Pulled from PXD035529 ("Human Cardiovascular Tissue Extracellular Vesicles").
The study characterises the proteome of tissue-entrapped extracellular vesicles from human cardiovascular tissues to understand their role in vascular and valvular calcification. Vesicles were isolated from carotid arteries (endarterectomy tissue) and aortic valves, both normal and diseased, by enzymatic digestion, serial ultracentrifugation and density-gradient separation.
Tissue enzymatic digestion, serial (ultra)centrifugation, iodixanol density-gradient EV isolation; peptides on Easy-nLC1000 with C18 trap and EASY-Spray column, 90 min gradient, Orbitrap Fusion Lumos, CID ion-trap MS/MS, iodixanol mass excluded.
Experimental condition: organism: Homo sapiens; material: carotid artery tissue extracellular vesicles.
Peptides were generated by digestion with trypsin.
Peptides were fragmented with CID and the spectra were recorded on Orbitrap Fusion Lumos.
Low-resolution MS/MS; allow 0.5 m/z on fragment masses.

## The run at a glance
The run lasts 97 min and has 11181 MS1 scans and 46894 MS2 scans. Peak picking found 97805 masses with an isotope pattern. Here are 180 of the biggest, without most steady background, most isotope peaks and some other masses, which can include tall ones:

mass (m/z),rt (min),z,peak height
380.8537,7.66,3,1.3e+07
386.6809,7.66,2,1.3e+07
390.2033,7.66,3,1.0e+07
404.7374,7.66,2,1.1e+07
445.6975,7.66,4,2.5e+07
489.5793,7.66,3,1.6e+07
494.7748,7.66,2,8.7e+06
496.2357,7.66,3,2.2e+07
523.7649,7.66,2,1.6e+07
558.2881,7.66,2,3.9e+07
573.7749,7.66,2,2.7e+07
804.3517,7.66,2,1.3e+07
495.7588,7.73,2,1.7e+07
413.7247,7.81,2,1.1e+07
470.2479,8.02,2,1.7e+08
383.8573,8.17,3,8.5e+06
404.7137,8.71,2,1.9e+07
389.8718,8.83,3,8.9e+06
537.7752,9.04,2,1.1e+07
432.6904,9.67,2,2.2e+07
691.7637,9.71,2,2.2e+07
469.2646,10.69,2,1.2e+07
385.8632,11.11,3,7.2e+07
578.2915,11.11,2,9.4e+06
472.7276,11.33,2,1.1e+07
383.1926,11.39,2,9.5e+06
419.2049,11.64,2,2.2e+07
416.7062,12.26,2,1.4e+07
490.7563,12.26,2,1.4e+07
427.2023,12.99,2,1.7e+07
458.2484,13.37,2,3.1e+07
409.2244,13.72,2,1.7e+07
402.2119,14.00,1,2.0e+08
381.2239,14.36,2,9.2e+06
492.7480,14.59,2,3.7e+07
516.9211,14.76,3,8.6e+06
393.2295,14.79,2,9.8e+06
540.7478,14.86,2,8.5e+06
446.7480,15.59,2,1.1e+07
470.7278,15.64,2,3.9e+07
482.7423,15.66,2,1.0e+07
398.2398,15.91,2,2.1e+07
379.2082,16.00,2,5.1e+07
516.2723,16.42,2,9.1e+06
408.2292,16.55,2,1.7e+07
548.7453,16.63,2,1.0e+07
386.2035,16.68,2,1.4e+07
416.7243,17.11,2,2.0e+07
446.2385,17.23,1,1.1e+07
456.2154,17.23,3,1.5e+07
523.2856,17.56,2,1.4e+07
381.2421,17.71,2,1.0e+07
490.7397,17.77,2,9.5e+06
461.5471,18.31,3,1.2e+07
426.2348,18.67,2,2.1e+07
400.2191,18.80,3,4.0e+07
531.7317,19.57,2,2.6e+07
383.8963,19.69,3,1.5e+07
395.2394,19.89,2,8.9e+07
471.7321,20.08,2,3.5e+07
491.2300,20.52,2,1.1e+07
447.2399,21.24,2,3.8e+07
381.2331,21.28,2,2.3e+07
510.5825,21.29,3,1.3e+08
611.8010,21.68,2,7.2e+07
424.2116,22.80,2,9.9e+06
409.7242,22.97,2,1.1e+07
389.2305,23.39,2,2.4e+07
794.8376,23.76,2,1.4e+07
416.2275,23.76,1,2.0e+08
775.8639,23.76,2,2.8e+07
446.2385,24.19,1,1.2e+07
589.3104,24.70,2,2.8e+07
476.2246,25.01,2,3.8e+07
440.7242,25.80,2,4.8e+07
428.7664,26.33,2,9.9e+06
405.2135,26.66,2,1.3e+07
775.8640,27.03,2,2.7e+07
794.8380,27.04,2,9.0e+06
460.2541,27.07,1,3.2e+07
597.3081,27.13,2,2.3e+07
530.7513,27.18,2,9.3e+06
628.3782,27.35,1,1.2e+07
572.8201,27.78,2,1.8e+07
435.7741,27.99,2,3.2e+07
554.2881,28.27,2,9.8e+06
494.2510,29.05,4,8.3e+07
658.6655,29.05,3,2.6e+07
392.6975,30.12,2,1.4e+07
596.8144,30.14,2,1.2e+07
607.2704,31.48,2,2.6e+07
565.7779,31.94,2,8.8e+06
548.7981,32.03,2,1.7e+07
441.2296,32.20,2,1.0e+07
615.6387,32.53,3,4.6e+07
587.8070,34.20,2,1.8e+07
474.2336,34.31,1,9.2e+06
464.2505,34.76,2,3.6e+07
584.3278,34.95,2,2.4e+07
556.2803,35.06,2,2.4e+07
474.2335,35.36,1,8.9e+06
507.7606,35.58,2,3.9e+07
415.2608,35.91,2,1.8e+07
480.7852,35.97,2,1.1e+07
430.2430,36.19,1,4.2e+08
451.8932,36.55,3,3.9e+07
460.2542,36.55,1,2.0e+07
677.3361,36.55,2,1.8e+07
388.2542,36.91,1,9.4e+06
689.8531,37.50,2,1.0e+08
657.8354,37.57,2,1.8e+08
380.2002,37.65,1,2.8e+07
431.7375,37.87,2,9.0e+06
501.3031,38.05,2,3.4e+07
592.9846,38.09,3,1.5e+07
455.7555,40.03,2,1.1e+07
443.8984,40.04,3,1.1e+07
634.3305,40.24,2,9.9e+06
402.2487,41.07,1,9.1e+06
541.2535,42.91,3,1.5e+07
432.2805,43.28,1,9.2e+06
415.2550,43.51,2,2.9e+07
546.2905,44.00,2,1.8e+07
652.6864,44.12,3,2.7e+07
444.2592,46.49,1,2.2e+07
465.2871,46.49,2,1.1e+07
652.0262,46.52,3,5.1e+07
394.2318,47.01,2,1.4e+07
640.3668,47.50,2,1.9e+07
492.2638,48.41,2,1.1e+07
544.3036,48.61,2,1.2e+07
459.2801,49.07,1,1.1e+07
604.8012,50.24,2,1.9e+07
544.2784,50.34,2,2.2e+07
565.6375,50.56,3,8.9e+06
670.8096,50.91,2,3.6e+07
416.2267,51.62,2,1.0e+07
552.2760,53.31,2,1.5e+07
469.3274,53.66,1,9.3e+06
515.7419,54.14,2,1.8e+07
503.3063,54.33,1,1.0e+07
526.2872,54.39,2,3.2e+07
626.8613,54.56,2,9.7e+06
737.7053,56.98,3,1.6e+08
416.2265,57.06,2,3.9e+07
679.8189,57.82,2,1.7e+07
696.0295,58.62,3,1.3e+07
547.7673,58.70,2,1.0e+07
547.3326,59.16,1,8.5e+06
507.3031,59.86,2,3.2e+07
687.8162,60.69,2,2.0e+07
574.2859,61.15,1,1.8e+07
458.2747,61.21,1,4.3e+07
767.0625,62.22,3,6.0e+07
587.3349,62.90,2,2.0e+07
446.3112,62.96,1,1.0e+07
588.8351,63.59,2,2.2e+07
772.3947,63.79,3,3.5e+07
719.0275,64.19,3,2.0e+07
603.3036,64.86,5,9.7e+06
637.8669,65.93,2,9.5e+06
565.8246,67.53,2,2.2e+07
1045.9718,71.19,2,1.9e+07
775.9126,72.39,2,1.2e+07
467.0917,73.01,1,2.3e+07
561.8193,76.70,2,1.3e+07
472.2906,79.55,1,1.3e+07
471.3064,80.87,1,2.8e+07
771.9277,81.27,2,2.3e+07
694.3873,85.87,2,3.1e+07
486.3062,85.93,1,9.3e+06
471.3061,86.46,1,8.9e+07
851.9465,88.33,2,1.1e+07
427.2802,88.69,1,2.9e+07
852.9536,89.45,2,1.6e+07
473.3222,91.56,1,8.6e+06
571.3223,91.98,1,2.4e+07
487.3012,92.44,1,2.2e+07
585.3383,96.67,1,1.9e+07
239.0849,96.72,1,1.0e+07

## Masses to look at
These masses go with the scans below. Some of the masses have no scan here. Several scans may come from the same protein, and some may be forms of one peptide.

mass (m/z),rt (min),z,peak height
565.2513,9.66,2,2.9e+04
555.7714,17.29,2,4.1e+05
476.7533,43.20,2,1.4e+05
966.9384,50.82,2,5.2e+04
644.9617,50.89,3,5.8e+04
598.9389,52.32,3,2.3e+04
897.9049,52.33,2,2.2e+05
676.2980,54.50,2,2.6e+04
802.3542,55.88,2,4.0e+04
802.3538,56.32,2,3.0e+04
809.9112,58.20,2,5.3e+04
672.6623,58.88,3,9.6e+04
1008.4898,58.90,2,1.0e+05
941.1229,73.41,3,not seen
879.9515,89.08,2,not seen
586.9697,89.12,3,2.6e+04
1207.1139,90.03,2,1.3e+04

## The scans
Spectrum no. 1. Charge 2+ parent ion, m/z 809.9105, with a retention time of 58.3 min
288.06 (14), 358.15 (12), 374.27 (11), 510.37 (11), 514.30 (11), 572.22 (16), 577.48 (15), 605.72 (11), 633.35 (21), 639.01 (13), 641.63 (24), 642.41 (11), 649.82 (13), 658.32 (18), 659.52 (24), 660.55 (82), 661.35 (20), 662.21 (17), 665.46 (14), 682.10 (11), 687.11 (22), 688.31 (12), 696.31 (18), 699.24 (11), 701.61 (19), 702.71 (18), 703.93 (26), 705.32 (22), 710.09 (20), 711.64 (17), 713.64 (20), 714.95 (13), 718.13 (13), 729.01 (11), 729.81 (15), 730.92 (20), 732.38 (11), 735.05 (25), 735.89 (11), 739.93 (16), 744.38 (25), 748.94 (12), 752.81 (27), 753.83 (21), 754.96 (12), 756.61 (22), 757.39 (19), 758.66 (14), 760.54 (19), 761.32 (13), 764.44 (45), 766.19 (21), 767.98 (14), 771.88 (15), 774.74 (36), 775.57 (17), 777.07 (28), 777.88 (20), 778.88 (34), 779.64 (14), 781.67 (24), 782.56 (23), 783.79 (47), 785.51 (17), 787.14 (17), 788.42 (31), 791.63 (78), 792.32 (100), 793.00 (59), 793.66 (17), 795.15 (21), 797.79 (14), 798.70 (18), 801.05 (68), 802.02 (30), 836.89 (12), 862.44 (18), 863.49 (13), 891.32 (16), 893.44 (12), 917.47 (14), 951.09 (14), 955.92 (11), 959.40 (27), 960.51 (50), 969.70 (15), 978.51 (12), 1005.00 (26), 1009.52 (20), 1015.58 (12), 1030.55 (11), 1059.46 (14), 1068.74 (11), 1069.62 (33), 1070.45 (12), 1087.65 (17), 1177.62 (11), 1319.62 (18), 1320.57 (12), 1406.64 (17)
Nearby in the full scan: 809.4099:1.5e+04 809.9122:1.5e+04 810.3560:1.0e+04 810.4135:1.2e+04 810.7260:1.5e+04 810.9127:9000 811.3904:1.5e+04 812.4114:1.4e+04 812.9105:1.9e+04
Best match: QELAM(+15.99)LNAVTEDLR
Est. probability: 90%
Runners-up: nothing close
Source protein: Scavenger receptor class A member 5 (SCARA5, Q6ZMJ2)
Marked peaks: [(288.06, "y2"), (633.35, "y5"), (732.38, "y6"), (917.47, "y8"), (1030.55, "y9"), (1177.62, "y10"), (1087.65, "b10"), (514.30, "y4-H2O"), (572.22, "b5-NH3"), (1069.62, "b10-H2O"), (801.05, "precursor-H2O++"), (1070.45, "b10-H2O 13C")]

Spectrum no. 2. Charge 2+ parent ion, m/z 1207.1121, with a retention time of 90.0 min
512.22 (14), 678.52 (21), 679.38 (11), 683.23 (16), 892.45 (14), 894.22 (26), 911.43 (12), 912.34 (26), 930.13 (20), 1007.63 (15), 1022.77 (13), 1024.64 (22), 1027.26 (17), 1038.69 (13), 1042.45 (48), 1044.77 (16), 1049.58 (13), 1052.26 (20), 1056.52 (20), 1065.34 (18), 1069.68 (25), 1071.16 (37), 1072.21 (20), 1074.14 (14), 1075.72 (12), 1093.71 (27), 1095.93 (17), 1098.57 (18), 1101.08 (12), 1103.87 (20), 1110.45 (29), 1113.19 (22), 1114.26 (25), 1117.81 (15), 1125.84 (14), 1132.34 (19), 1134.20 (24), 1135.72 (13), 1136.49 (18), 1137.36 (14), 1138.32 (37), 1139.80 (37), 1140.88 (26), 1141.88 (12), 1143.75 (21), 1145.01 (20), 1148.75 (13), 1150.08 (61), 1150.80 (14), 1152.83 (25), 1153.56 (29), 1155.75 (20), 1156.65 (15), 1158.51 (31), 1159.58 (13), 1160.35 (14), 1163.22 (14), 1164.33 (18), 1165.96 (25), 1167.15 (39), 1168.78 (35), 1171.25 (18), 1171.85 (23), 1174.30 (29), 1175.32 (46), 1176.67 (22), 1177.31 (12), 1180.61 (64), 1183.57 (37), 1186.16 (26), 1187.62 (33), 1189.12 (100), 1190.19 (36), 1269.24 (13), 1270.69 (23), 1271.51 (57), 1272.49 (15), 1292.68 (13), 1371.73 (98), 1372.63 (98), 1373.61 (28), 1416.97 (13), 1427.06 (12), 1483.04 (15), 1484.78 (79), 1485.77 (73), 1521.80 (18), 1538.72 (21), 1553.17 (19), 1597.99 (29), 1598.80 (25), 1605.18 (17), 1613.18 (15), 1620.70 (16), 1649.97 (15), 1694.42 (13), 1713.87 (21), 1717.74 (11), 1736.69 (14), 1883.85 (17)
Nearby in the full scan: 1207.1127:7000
Best match: SVTELNGDIITNTM(+31.99)TLGDIVFK
Est. probability: 40%
Runners-up: other - 60%
Source protein: Fatty acid-binding protein, liver (FABP1, P07148) (or a close relative), if the peptide is right
Marked peaks: [(678.52, "y6"), (892.45, "y8"), (1270.69, "y11"), (1371.73, "y12"), (1484.78, "y13"), (1597.99, "y14"), (1883.85, "y17"), (1114.26, "y20++"), (1042.45, "b10"), (1143.75, "b11"), (1521.80, "b14"), (512.22, "b5-H2O"), (683.23, "b7-H2O"), (911.43, "b9-H2O"), (912.34, "b9-NH3"), (1024.64, "b10-H2O"), (679.38, "y6 13C"), (1372.63, "y12 13C"), (1485.77, "y13 13C"), (1598.80, "y14 13C")]

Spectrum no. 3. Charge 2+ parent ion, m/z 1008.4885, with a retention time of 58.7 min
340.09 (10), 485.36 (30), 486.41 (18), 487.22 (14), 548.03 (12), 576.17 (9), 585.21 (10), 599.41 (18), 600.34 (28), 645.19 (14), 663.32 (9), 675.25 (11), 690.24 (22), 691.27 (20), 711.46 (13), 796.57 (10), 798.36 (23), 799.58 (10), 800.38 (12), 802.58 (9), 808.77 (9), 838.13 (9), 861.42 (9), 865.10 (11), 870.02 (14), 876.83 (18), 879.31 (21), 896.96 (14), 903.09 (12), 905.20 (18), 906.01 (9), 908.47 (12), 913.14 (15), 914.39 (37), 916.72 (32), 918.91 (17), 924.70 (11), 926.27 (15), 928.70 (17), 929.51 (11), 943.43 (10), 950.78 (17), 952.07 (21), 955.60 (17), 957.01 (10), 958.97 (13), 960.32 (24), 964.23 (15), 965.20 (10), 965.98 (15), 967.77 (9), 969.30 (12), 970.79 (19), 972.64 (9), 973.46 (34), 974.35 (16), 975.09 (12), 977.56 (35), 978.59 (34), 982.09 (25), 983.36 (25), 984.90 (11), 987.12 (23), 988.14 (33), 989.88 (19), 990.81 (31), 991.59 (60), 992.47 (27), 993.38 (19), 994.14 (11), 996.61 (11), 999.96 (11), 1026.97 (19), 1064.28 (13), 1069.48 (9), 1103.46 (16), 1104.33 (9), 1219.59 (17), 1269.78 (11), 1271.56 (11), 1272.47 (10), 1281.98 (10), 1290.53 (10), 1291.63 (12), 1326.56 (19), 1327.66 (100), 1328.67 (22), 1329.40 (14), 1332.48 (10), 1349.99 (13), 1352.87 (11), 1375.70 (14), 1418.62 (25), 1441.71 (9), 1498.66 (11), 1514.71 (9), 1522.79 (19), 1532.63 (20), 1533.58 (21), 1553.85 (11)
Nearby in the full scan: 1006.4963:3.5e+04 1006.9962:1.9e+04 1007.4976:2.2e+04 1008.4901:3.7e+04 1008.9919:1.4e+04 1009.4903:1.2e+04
Best match: DM(+31.99)ALNIGNEIDAQNPQIK
Est. probability: 35%
Runners-up: other - 65%
Source protein: Synaptosomal-associated protein 23 (SNAP23, O00161), if the peptide is right
Marked peaks: [(485.36, "y4"), (599.41, "y5"), (798.36, "y7"), (1269.78, "y11"), (1326.56, "y12"), (1553.85, "y14"), (690.24, "b6"), (861.42, "b8"), (1103.46, "b10"), (973.46, "b9-NH3"), (1271.56, "b12-H2O"), (1514.71, "b14-NH3"), (974.35, "b9-NH3 13C"), (1104.33, "b10 13C"), (1272.47, "b12-H2O 13C")]

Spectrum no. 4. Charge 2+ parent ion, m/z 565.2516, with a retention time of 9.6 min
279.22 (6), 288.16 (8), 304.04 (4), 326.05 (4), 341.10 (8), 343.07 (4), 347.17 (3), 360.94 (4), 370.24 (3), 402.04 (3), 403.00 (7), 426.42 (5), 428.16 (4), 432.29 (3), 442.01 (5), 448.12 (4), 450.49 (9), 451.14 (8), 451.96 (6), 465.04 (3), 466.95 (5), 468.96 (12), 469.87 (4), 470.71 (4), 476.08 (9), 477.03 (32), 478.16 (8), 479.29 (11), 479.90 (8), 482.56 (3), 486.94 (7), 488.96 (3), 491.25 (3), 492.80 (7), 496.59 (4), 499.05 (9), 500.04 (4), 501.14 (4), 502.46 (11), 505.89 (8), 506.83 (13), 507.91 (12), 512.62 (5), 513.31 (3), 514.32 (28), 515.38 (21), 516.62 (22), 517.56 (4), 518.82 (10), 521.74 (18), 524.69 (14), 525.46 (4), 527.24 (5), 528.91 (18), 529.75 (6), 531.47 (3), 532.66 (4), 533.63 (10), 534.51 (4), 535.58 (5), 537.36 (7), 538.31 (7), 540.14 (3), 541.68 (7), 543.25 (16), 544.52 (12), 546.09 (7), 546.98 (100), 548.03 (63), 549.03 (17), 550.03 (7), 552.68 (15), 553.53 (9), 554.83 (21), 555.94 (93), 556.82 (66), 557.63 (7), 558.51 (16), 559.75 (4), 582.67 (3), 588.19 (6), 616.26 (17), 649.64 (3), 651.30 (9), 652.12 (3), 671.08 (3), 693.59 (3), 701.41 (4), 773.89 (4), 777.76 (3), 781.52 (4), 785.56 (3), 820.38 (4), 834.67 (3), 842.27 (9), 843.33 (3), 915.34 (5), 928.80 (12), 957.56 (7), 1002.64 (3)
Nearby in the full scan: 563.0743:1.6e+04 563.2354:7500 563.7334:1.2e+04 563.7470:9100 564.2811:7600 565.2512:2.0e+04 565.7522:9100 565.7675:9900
Best match: none found

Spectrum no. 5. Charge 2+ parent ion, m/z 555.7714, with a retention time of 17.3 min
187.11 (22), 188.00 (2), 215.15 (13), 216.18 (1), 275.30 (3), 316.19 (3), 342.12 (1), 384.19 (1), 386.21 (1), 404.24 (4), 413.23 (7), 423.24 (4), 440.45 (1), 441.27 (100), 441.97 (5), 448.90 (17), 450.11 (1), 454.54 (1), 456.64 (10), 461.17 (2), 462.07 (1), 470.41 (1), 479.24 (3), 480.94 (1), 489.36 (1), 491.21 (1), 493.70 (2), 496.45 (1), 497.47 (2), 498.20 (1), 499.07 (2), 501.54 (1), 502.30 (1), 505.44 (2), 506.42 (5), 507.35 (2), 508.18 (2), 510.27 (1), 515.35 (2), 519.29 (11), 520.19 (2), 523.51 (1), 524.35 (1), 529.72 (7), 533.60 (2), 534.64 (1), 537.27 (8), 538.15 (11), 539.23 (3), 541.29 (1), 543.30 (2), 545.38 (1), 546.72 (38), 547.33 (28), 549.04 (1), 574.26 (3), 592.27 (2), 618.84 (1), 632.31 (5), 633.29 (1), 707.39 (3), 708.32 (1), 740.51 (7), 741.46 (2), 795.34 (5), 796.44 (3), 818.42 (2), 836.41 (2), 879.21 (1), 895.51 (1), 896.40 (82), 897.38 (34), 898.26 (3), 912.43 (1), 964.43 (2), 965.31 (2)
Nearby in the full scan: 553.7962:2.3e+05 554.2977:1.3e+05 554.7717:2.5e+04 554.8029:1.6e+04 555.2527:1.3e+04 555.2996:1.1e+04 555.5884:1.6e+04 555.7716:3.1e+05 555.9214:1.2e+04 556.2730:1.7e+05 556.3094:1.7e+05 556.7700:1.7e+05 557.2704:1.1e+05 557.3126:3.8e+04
Best match: TITM(+31.99)LDEQK
Est. probability: 90%
Runners-up: nothing close
Source protein: Synaptosomal-associated protein 23 (SNAP23, O00161)
Marked peaks: [(275.30, "y2"), (404.24, "y3"), (519.29, "y4"), (632.31, "y5"), (795.34, "y6"), (896.40, "y7"), (448.90, "y7++"), (505.44, "y8++"), (215.15, "b2"), (316.19, "b3"), (479.24, "b4"), (592.27, "b5"), (707.39, "b6"), (836.41, "b7"), (964.43, "b8"), (461.17, "b4-H2O"), (574.26, "b5-H2O"), (187.11, "a2"), (546.72, "precursor-H2O++"), (520.19, "y4 13C"), (633.29, "y5 13C"), (708.32, "b6 13C"), (796.44, "y6 13C"), (897.38, "y7 13C")]

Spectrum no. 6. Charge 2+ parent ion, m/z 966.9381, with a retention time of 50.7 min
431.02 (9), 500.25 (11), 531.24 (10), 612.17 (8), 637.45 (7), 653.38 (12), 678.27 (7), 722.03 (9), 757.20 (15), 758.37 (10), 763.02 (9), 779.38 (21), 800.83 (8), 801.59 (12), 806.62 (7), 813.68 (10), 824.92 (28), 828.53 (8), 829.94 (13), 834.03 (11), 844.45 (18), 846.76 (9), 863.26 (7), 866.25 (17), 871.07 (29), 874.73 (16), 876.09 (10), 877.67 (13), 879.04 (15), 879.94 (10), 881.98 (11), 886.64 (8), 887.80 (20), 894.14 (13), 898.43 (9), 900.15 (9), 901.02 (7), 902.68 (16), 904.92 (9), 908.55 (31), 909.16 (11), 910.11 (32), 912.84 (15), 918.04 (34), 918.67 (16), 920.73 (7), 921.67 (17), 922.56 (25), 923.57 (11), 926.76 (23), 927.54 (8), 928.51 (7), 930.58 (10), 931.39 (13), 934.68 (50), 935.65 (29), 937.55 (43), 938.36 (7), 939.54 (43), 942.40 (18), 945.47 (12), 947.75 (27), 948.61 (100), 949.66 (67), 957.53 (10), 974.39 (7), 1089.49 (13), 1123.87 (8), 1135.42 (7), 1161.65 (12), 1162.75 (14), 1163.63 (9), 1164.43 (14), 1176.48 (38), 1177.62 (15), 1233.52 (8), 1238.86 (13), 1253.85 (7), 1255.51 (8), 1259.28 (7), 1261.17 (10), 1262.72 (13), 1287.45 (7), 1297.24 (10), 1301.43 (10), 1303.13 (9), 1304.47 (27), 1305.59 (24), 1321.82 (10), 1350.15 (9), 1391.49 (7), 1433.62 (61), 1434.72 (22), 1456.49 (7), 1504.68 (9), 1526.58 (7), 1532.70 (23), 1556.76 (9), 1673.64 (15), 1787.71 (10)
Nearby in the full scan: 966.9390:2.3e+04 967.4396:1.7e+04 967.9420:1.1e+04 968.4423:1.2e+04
Best match: NATNVEQSFM(+31.99)TM(+15.99)AAEIK
Est. probability: 90%
Runners-up: nothing close
Source protein: Ras-related protein Rab-1A (RAB1A, P62820)
Marked peaks: [(531.24, "y5"), (678.27, "y6"), (779.38, "y7"), (942.40, "y8"), (1089.49, "y9"), (1176.48, "y10"), (1304.47, "y11"), (1433.62, "y12"), (1532.70, "y13"), (910.11, "y16++"), (500.25, "b5"), (757.20, "b7"), (844.45, "b8"), (1255.51, "b11"), (1673.64, "b15"), (1287.45, "y11-NH3"), (612.17, "b6-NH3"), (974.39, "b9-NH3"), (1456.49, "b13-NH3"), (1526.58, "b14-H2O"), (1177.62, "y10 13C"), (1305.59, "y11 13C"), (1434.72, "y12 13C")]

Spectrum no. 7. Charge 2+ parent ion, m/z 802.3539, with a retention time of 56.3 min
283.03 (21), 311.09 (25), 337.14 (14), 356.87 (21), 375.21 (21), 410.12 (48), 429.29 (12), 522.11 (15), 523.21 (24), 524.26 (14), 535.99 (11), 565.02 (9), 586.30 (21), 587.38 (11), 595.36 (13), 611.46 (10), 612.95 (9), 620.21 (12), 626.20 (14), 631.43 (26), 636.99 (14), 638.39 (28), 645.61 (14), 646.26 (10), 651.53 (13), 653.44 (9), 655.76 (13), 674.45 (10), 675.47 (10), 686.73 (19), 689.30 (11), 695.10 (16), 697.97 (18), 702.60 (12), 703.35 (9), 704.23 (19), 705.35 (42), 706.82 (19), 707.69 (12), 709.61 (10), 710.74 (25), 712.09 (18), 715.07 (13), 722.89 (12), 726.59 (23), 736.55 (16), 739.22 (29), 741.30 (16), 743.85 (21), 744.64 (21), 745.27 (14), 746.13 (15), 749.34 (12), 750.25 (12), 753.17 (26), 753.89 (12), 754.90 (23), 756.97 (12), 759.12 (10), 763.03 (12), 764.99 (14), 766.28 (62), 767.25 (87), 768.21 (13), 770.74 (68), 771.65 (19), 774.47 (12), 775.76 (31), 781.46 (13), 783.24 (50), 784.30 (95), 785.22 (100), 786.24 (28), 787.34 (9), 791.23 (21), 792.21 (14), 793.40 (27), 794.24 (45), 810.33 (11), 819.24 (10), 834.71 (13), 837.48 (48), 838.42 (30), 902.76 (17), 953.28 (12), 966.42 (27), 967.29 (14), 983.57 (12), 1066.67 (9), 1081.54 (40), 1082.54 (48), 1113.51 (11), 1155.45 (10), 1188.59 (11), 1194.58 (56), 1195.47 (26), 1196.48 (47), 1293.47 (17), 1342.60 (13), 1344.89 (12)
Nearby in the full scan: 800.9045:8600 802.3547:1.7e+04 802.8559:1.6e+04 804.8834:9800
Best match: M(+31.99)FVLDEADEM(+15.99)LSR
Est. probability: 85%
Runners-up: other - 15%
Source protein: Eukaryotic initiation factor 4A-I (EIF4A1, P60842) (or a close relative)
Marked peaks: [(375.21, "y3"), (651.53, "y5"), (766.28, "y6"), (837.48, "y7"), (966.42, "y8"), (1081.54, "y9"), (1194.58, "y10"), (1293.47, "y11"), (311.09, "b2"), (410.12, "b3"), (523.21, "b4"), (638.39, "b5"), (767.25, "b6"), (1082.54, "b9"), (1342.60, "b11"), (620.21, "b5-H2O"), (283.03, "a2"), (749.34, "b6-H2O or y6-NH3"), (793.40, "precursor-H2O++"), (794.24, "precursor-NH3++"), (768.21, "b6 13C"), (967.29, "y8 13C"), (1195.47, "y10 13C")]

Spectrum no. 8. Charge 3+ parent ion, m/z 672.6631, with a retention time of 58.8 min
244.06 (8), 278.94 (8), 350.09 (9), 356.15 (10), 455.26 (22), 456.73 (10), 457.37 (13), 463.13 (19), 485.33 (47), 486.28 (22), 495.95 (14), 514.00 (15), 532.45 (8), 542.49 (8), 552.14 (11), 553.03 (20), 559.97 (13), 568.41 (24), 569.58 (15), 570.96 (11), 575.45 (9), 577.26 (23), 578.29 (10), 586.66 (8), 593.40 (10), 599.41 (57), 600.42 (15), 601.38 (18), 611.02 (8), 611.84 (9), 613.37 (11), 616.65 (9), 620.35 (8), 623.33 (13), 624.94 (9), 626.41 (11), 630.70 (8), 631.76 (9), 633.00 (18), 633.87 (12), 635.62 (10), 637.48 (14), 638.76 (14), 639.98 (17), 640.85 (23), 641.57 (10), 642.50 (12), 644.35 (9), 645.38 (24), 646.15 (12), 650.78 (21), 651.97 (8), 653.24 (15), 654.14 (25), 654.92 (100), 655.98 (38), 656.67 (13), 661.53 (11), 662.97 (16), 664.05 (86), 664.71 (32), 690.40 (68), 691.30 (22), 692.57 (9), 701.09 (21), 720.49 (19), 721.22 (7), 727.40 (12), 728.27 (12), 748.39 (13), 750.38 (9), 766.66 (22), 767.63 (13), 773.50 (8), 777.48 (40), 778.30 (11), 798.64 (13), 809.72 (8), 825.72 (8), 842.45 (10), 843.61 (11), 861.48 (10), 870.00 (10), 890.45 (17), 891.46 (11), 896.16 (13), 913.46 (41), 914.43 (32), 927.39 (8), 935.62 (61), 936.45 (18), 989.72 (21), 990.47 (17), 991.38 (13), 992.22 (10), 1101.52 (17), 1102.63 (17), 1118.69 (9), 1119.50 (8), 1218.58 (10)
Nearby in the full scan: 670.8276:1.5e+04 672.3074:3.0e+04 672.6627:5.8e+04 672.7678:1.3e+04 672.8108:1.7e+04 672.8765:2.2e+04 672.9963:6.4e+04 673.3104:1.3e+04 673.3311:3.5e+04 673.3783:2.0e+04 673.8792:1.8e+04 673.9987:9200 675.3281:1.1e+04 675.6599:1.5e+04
Best match: DM(+31.99)ALNIGNEIDAQNPQIK
Est. probability: 85%
Runners-up: other - 15%
Source protein: Synaptosomal-associated protein 23 (SNAP23, O00161)
Marked peaks: [(485.33, "y4"), (599.41, "y5"), (727.40, "y6"), (913.46, "y8"), (514.00, "y9++"), (635.62, "y11++"), (664.05, "y12++"), (720.49, "y13++"), (777.48, "y14++"), (278.94, "b2"), (350.09, "b3"), (463.13, "b4"), (577.26, "b5"), (690.40, "b6"), (861.48, "b8"), (495.95, "b9++"), (1218.58, "b11"), (645.38, "b12++"), (766.66, "b14++"), (935.62, "b17++"), (654.92, "y12-H2O++"), (600.42, "y5 13C"), (691.30, "b6 13C")]

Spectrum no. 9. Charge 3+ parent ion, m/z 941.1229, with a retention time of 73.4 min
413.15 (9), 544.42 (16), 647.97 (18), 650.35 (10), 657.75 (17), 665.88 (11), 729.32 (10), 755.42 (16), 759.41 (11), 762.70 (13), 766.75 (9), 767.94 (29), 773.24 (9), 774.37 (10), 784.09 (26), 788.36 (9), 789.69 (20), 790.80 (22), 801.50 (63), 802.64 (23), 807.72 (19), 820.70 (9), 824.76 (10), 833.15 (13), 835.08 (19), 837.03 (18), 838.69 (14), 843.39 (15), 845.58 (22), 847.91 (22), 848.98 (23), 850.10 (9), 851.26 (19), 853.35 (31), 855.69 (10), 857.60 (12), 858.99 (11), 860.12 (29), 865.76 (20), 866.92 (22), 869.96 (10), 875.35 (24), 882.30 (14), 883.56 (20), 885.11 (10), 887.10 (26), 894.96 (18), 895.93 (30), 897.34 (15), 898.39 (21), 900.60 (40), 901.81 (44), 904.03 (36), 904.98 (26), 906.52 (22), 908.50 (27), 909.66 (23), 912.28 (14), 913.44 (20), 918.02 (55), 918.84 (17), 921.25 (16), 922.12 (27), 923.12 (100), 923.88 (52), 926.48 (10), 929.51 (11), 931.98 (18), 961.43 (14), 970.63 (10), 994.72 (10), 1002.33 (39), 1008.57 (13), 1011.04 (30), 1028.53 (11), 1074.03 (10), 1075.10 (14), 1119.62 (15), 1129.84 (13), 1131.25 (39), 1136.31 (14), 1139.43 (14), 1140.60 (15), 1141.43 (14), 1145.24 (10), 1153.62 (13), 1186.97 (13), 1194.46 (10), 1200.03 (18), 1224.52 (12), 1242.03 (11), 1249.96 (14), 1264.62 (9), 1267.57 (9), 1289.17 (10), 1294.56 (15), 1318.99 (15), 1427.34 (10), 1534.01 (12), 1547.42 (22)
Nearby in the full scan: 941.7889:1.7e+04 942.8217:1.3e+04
Best match: no reliable match

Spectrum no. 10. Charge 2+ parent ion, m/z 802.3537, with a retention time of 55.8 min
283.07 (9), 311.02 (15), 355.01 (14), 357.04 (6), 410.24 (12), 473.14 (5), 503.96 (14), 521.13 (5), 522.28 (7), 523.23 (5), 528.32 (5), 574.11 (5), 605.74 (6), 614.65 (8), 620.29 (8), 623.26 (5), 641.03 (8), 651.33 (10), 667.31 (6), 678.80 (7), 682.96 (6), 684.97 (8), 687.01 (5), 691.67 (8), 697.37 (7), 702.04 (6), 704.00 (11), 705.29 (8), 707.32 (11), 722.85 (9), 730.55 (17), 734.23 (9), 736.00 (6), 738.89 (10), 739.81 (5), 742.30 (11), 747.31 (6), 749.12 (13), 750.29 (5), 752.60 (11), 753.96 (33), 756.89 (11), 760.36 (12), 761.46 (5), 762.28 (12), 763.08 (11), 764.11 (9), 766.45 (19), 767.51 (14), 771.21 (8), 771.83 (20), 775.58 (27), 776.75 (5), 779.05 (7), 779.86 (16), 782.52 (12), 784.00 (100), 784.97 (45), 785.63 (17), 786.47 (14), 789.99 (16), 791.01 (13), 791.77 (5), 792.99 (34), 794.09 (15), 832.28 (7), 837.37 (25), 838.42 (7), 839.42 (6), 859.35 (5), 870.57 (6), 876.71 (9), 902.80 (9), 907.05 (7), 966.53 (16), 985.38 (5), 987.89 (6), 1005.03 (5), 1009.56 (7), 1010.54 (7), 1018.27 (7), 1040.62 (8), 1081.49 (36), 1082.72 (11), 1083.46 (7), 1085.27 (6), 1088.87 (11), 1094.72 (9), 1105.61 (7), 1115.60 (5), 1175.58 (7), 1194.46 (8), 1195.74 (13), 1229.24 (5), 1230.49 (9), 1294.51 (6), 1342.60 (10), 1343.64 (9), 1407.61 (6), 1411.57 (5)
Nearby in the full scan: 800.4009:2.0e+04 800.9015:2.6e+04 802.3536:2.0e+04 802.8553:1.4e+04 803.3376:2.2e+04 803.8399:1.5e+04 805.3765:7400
Same precursor as scan 7. The peaks in common include that scan's b3, b11, y5, y6, y7, y8, y9 and y10.
Best match: M(+31.99)FVLDEADEM(+15.99)LSR
Est. probability: 85%
Runners-up: other - 15%
Source protein: Eukaryotic initiation factor 4A-I (EIF4A1, P60842) (or a close relative)
Marked peaks: [(522.28, "y4"), (651.33, "y5"), (766.45, "y6"), (837.37, "y7"), (966.53, "y8"), (1081.49, "y9"), (1194.46, "y10"), (311.02, "b2"), (410.24, "b3"), (1342.60, "b11"), (620.29, "b5-H2O"), (1411.57, "b12-H2O"), (283.07, "a2"), (792.99, "precursor-H2O++"), (1343.64, "b11 13C")]

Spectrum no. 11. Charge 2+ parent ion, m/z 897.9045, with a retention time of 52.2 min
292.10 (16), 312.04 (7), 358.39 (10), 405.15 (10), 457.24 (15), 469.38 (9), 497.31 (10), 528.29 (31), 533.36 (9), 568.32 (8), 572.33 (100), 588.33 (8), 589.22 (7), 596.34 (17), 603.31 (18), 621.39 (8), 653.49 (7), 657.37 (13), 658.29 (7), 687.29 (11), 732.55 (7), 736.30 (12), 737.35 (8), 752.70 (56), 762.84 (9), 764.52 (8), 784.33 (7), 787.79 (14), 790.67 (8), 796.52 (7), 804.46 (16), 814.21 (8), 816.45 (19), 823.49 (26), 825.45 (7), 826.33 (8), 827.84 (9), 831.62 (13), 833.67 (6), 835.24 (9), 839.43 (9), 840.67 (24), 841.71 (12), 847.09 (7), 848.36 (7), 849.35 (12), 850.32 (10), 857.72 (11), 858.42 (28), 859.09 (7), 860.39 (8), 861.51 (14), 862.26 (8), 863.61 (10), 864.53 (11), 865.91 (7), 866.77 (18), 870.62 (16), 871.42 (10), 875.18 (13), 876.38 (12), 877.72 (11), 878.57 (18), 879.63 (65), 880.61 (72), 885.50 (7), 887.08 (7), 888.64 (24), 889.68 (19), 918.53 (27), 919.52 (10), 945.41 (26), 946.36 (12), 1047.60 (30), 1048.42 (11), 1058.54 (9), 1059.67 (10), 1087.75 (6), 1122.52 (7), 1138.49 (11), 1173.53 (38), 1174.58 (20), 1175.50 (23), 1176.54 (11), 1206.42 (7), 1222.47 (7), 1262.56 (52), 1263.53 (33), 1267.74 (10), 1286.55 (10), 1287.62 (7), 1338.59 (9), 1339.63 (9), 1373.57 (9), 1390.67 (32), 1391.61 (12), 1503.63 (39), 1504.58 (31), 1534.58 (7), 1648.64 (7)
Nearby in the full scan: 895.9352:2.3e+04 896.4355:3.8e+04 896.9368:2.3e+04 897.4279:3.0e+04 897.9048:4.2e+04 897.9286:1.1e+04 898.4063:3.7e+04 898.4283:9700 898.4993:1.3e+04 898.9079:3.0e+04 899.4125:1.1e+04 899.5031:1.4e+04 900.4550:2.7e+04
Best match: YQLQSQENFEAFM(+31.99)K
Est. probability: 90%
Runners-up: nothing close
Source protein: Fatty acid-binding protein, liver (FABP1, P07148)
Marked peaks: [(457.24, "y3"), (528.29, "y4"), (657.37, "y5"), (804.46, "y6"), (918.53, "y7"), (1047.60, "y8"), (1175.50, "y9"), (588.33, "y9++"), (1262.56, "y10"), (1390.67, "y11"), (1503.63, "y12"), (752.70, "y12++"), (816.45, "y13++"), (292.10, "b2"), (405.15, "b3"), (533.36, "b4"), (1138.49, "b9"), (1267.74, "b10"), (1338.59, "b11"), (1648.64, "b13"), (1373.57, "y11-NH3"), (603.31, "b5-NH3"), (860.39, "b7-NH3"), (658.29, "y5 13C"), (919.52, "y7 13C"), (1048.42, "y8 13C"), (1176.54, "y9 13C"), (1263.53, "y10 13C"), (1339.63, "b11 13C"), (1391.61, "y11 13C"), (1504.58, "y12 13C")]

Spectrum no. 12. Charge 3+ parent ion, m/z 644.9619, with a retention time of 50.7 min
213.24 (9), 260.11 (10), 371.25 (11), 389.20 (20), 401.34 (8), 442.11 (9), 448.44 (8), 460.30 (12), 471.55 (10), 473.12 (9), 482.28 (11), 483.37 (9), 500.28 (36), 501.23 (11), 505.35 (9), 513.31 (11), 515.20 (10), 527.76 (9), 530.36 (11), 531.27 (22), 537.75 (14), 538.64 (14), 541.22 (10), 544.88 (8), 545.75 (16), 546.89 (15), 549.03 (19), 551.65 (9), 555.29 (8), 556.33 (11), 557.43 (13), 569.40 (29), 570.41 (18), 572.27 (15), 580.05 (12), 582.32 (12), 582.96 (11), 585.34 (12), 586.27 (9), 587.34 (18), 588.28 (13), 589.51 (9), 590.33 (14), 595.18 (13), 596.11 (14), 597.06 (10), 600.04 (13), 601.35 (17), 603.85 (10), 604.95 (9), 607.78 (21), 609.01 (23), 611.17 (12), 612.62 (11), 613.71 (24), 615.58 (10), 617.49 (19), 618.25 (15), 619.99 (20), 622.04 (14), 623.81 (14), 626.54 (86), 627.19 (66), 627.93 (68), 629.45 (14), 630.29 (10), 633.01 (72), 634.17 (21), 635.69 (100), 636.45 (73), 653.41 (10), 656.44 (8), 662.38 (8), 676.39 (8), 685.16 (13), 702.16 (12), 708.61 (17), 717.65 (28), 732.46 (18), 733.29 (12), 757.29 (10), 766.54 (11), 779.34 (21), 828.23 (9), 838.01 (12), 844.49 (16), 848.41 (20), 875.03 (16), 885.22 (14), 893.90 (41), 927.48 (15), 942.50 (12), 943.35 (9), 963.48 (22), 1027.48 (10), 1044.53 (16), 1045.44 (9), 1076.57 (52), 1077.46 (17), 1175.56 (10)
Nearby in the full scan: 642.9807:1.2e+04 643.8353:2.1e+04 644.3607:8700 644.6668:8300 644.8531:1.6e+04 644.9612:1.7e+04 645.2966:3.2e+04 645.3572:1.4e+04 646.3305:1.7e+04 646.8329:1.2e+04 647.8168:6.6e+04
Best match: NATNVEQSFM(+31.99)TM(+15.99)AAEIK
Est. probability: 40%
Runners-up: other - 60%
Source protein: Ras-related protein Rab-1A (RAB1A, P62820), if the peptide is right
Marked peaks: [(260.11, "y2"), (389.20, "y3"), (460.30, "y4"), (531.27, "y5"), (779.34, "y7"), (942.50, "y8"), (500.28, "b5"), (757.29, "b7"), (844.49, "b8"), (627.93, "b11++"), (893.90, "b16++"), (501.23, "b5 13C")]

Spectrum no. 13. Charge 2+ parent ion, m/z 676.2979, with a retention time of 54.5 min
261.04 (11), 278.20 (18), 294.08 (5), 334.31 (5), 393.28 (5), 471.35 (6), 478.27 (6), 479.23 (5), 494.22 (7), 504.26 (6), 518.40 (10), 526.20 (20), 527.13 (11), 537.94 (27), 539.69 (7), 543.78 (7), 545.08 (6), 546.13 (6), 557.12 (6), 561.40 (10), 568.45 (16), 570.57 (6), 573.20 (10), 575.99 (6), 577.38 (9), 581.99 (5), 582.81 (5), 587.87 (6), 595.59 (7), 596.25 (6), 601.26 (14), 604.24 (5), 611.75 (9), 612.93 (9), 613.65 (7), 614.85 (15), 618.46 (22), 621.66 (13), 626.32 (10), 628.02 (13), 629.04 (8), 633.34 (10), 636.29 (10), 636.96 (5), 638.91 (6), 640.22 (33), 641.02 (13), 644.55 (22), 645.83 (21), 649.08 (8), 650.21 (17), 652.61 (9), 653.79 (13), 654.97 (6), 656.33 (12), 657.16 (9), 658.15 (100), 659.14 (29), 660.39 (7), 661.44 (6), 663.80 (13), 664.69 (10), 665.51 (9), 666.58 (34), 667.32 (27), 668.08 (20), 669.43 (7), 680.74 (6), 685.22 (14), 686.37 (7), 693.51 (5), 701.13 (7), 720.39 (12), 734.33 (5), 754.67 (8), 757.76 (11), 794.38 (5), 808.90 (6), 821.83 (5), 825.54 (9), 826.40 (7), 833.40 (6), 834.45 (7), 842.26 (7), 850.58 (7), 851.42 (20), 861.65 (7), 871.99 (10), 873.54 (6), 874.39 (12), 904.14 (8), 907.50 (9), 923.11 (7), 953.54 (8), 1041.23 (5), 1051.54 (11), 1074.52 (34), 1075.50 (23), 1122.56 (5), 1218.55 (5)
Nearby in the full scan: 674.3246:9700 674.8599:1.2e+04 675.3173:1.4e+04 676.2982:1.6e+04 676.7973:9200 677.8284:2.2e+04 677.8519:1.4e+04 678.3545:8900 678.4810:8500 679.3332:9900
Best match: M(+31.99)NPEYDYLFK
Est. probability: 40%
Runners-up: other - 60%
Source protein: Ras-related protein Rab-1A (RAB1A, P62820) (or a close relative), if the peptide is right
Marked peaks: [(294.08, "y2"), (685.22, "y5"), (1074.52, "y8"), (537.94, "y8++"), (278.20, "b2"), (504.26, "b4"), (261.04, "b2-NH3"), (650.21, "b5-NH3"), (686.37, "y5 13C"), (1075.50, "y8 13C")]

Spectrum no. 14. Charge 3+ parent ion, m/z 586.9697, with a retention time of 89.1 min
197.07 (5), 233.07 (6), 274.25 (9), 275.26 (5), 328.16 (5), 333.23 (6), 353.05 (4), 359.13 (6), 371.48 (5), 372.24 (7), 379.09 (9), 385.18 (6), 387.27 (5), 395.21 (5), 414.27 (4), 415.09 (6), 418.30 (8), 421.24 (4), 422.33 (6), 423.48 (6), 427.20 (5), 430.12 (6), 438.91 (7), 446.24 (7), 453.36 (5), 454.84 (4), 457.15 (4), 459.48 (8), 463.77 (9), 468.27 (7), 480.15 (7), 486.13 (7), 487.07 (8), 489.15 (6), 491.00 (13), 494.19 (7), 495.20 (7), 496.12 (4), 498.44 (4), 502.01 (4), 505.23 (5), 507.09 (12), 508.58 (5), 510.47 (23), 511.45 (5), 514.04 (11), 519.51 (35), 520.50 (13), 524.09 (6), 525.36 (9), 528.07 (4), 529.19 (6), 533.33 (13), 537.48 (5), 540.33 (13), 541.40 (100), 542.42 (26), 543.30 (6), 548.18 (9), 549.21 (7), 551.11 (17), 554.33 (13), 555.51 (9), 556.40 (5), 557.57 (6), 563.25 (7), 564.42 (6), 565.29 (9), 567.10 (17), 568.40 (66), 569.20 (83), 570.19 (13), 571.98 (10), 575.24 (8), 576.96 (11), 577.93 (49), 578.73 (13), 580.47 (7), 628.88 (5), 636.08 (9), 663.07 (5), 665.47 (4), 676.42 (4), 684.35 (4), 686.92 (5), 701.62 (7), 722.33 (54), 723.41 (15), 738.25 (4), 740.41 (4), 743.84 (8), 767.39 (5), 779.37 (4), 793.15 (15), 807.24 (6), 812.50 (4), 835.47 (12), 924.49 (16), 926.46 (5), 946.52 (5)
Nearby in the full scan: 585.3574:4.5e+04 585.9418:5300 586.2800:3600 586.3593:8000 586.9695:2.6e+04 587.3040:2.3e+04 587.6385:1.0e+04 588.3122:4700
Best match: EPAAEIEALLGM(+31.99)DLVR
Est. probability: 40%
Runners-up: other - 60%
Source protein: Secernin-1 (SCRN1, Q12765), if the peptide is right
Marked peaks: [(274.25, "y2"), (387.27, "y3"), (665.47, "y5"), (722.33, "y6"), (835.47, "y7"), (418.30, "y7++"), (575.24, "y10++"), (740.41, "b7"), (924.49, "b9"), (519.51, "b10++"), (548.18, "b11++"), (793.15, "b15++"), (510.47, "y9++ or b10-H2O++"), (723.41, "y6 13C")]

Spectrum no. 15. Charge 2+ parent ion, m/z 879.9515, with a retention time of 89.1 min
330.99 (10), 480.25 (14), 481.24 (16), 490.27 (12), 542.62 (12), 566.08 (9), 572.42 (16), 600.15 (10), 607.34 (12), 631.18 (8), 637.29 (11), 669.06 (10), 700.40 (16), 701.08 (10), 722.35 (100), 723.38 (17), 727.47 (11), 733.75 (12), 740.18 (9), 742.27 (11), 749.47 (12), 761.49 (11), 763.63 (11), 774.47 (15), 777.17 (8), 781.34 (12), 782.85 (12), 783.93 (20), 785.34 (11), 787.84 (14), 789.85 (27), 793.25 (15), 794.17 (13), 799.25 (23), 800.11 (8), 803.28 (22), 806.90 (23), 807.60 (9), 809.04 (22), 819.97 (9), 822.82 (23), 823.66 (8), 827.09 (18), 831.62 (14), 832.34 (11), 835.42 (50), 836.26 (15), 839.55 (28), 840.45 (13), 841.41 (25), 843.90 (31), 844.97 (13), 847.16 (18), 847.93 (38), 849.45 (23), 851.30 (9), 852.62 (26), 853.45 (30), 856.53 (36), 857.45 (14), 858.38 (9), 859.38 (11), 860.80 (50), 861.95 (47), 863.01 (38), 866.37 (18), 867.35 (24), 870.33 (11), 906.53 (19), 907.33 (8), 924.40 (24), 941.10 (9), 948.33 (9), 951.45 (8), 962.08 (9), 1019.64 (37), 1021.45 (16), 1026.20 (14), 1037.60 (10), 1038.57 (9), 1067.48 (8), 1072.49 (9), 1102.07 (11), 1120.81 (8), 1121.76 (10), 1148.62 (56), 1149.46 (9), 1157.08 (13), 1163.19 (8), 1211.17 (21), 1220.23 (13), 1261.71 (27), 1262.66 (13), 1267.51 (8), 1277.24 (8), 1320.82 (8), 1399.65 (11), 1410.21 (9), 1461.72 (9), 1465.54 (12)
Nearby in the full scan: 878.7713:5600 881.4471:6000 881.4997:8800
Best match: EPAAEIEALLGM(+31.99)DLVR
Est. probability: 35%
Runners-up: other - 65%
Source protein: Secernin-1 (SCRN1, Q12765), if the peptide is right
Marked peaks: [(722.35, "y6"), (835.42, "y7"), (1019.64, "y9"), (1148.62, "y10"), (1261.71, "y11"), (1461.72, "y13"), (924.40, "b9"), (1037.60, "b10"), (480.25, "b5-H2O"), (906.53, "b9-H2O"), (723.38, "y6 13C"), (836.26, "y7 13C"), (1149.46, "y10 13C"), (1262.66, "y11 13C")]

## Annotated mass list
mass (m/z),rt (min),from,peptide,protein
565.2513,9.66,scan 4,unknown,-
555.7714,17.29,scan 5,TITM(+31.99)LDEQK,SNAP23
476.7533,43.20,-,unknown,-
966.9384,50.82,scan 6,NATNVEQSFM(+31.99)TM(+15.99)AAEIK,RAB1A
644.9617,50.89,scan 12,NATNVEQSFM(+31.99)TM(+15.99)AAEIK (only a guess),"RAB1A, if the peptide is right"
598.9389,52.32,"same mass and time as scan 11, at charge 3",YQLQSQENFEAFM(+31.99)K,FABP1
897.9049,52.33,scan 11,YQLQSQENFEAFM(+31.99)K,FABP1
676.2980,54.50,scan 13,M(+31.99)NPEYDYLFK (only a guess),"RAB1A (or a close relative), if the peptide is right"
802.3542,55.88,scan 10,M(+31.99)FVLDEADEM(+15.99)LSR,EIF4A1 (or a close relative)
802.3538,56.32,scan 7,M(+31.99)FVLDEADEM(+15.99)LSR,EIF4A1 (or a close relative)
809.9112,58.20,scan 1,QELAM(+15.99)LNAVTEDLR,SCARA5
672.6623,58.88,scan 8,DM(+31.99)ALNIGNEIDAQNPQIK,SNAP23
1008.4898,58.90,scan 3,DM(+31.99)ALNIGNEIDAQNPQIK (only a guess),"SNAP23, if the peptide is right"
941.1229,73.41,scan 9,unknown,-
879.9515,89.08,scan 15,EPAAEIEALLGM(+31.99)DLVR (only a guess),"SCRN1, if the peptide is right"
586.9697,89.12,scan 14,EPAAEIEALLGM(+31.99)DLVR (only a guess),"SCRN1, if the peptide is right"
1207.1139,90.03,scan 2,SVTELNGDIITNTM(+31.99)TLGDIVFK (only a guess),"FABP1 (or a close relative), if the peptide is right"

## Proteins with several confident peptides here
- Scans 5 and 8: 2 peptides of Synaptosomal-associated protein 23 (SNAP23, O00161). These scans cover residues 41-49 and 168-185 of its 211 residues. Scan 3 may belong here too.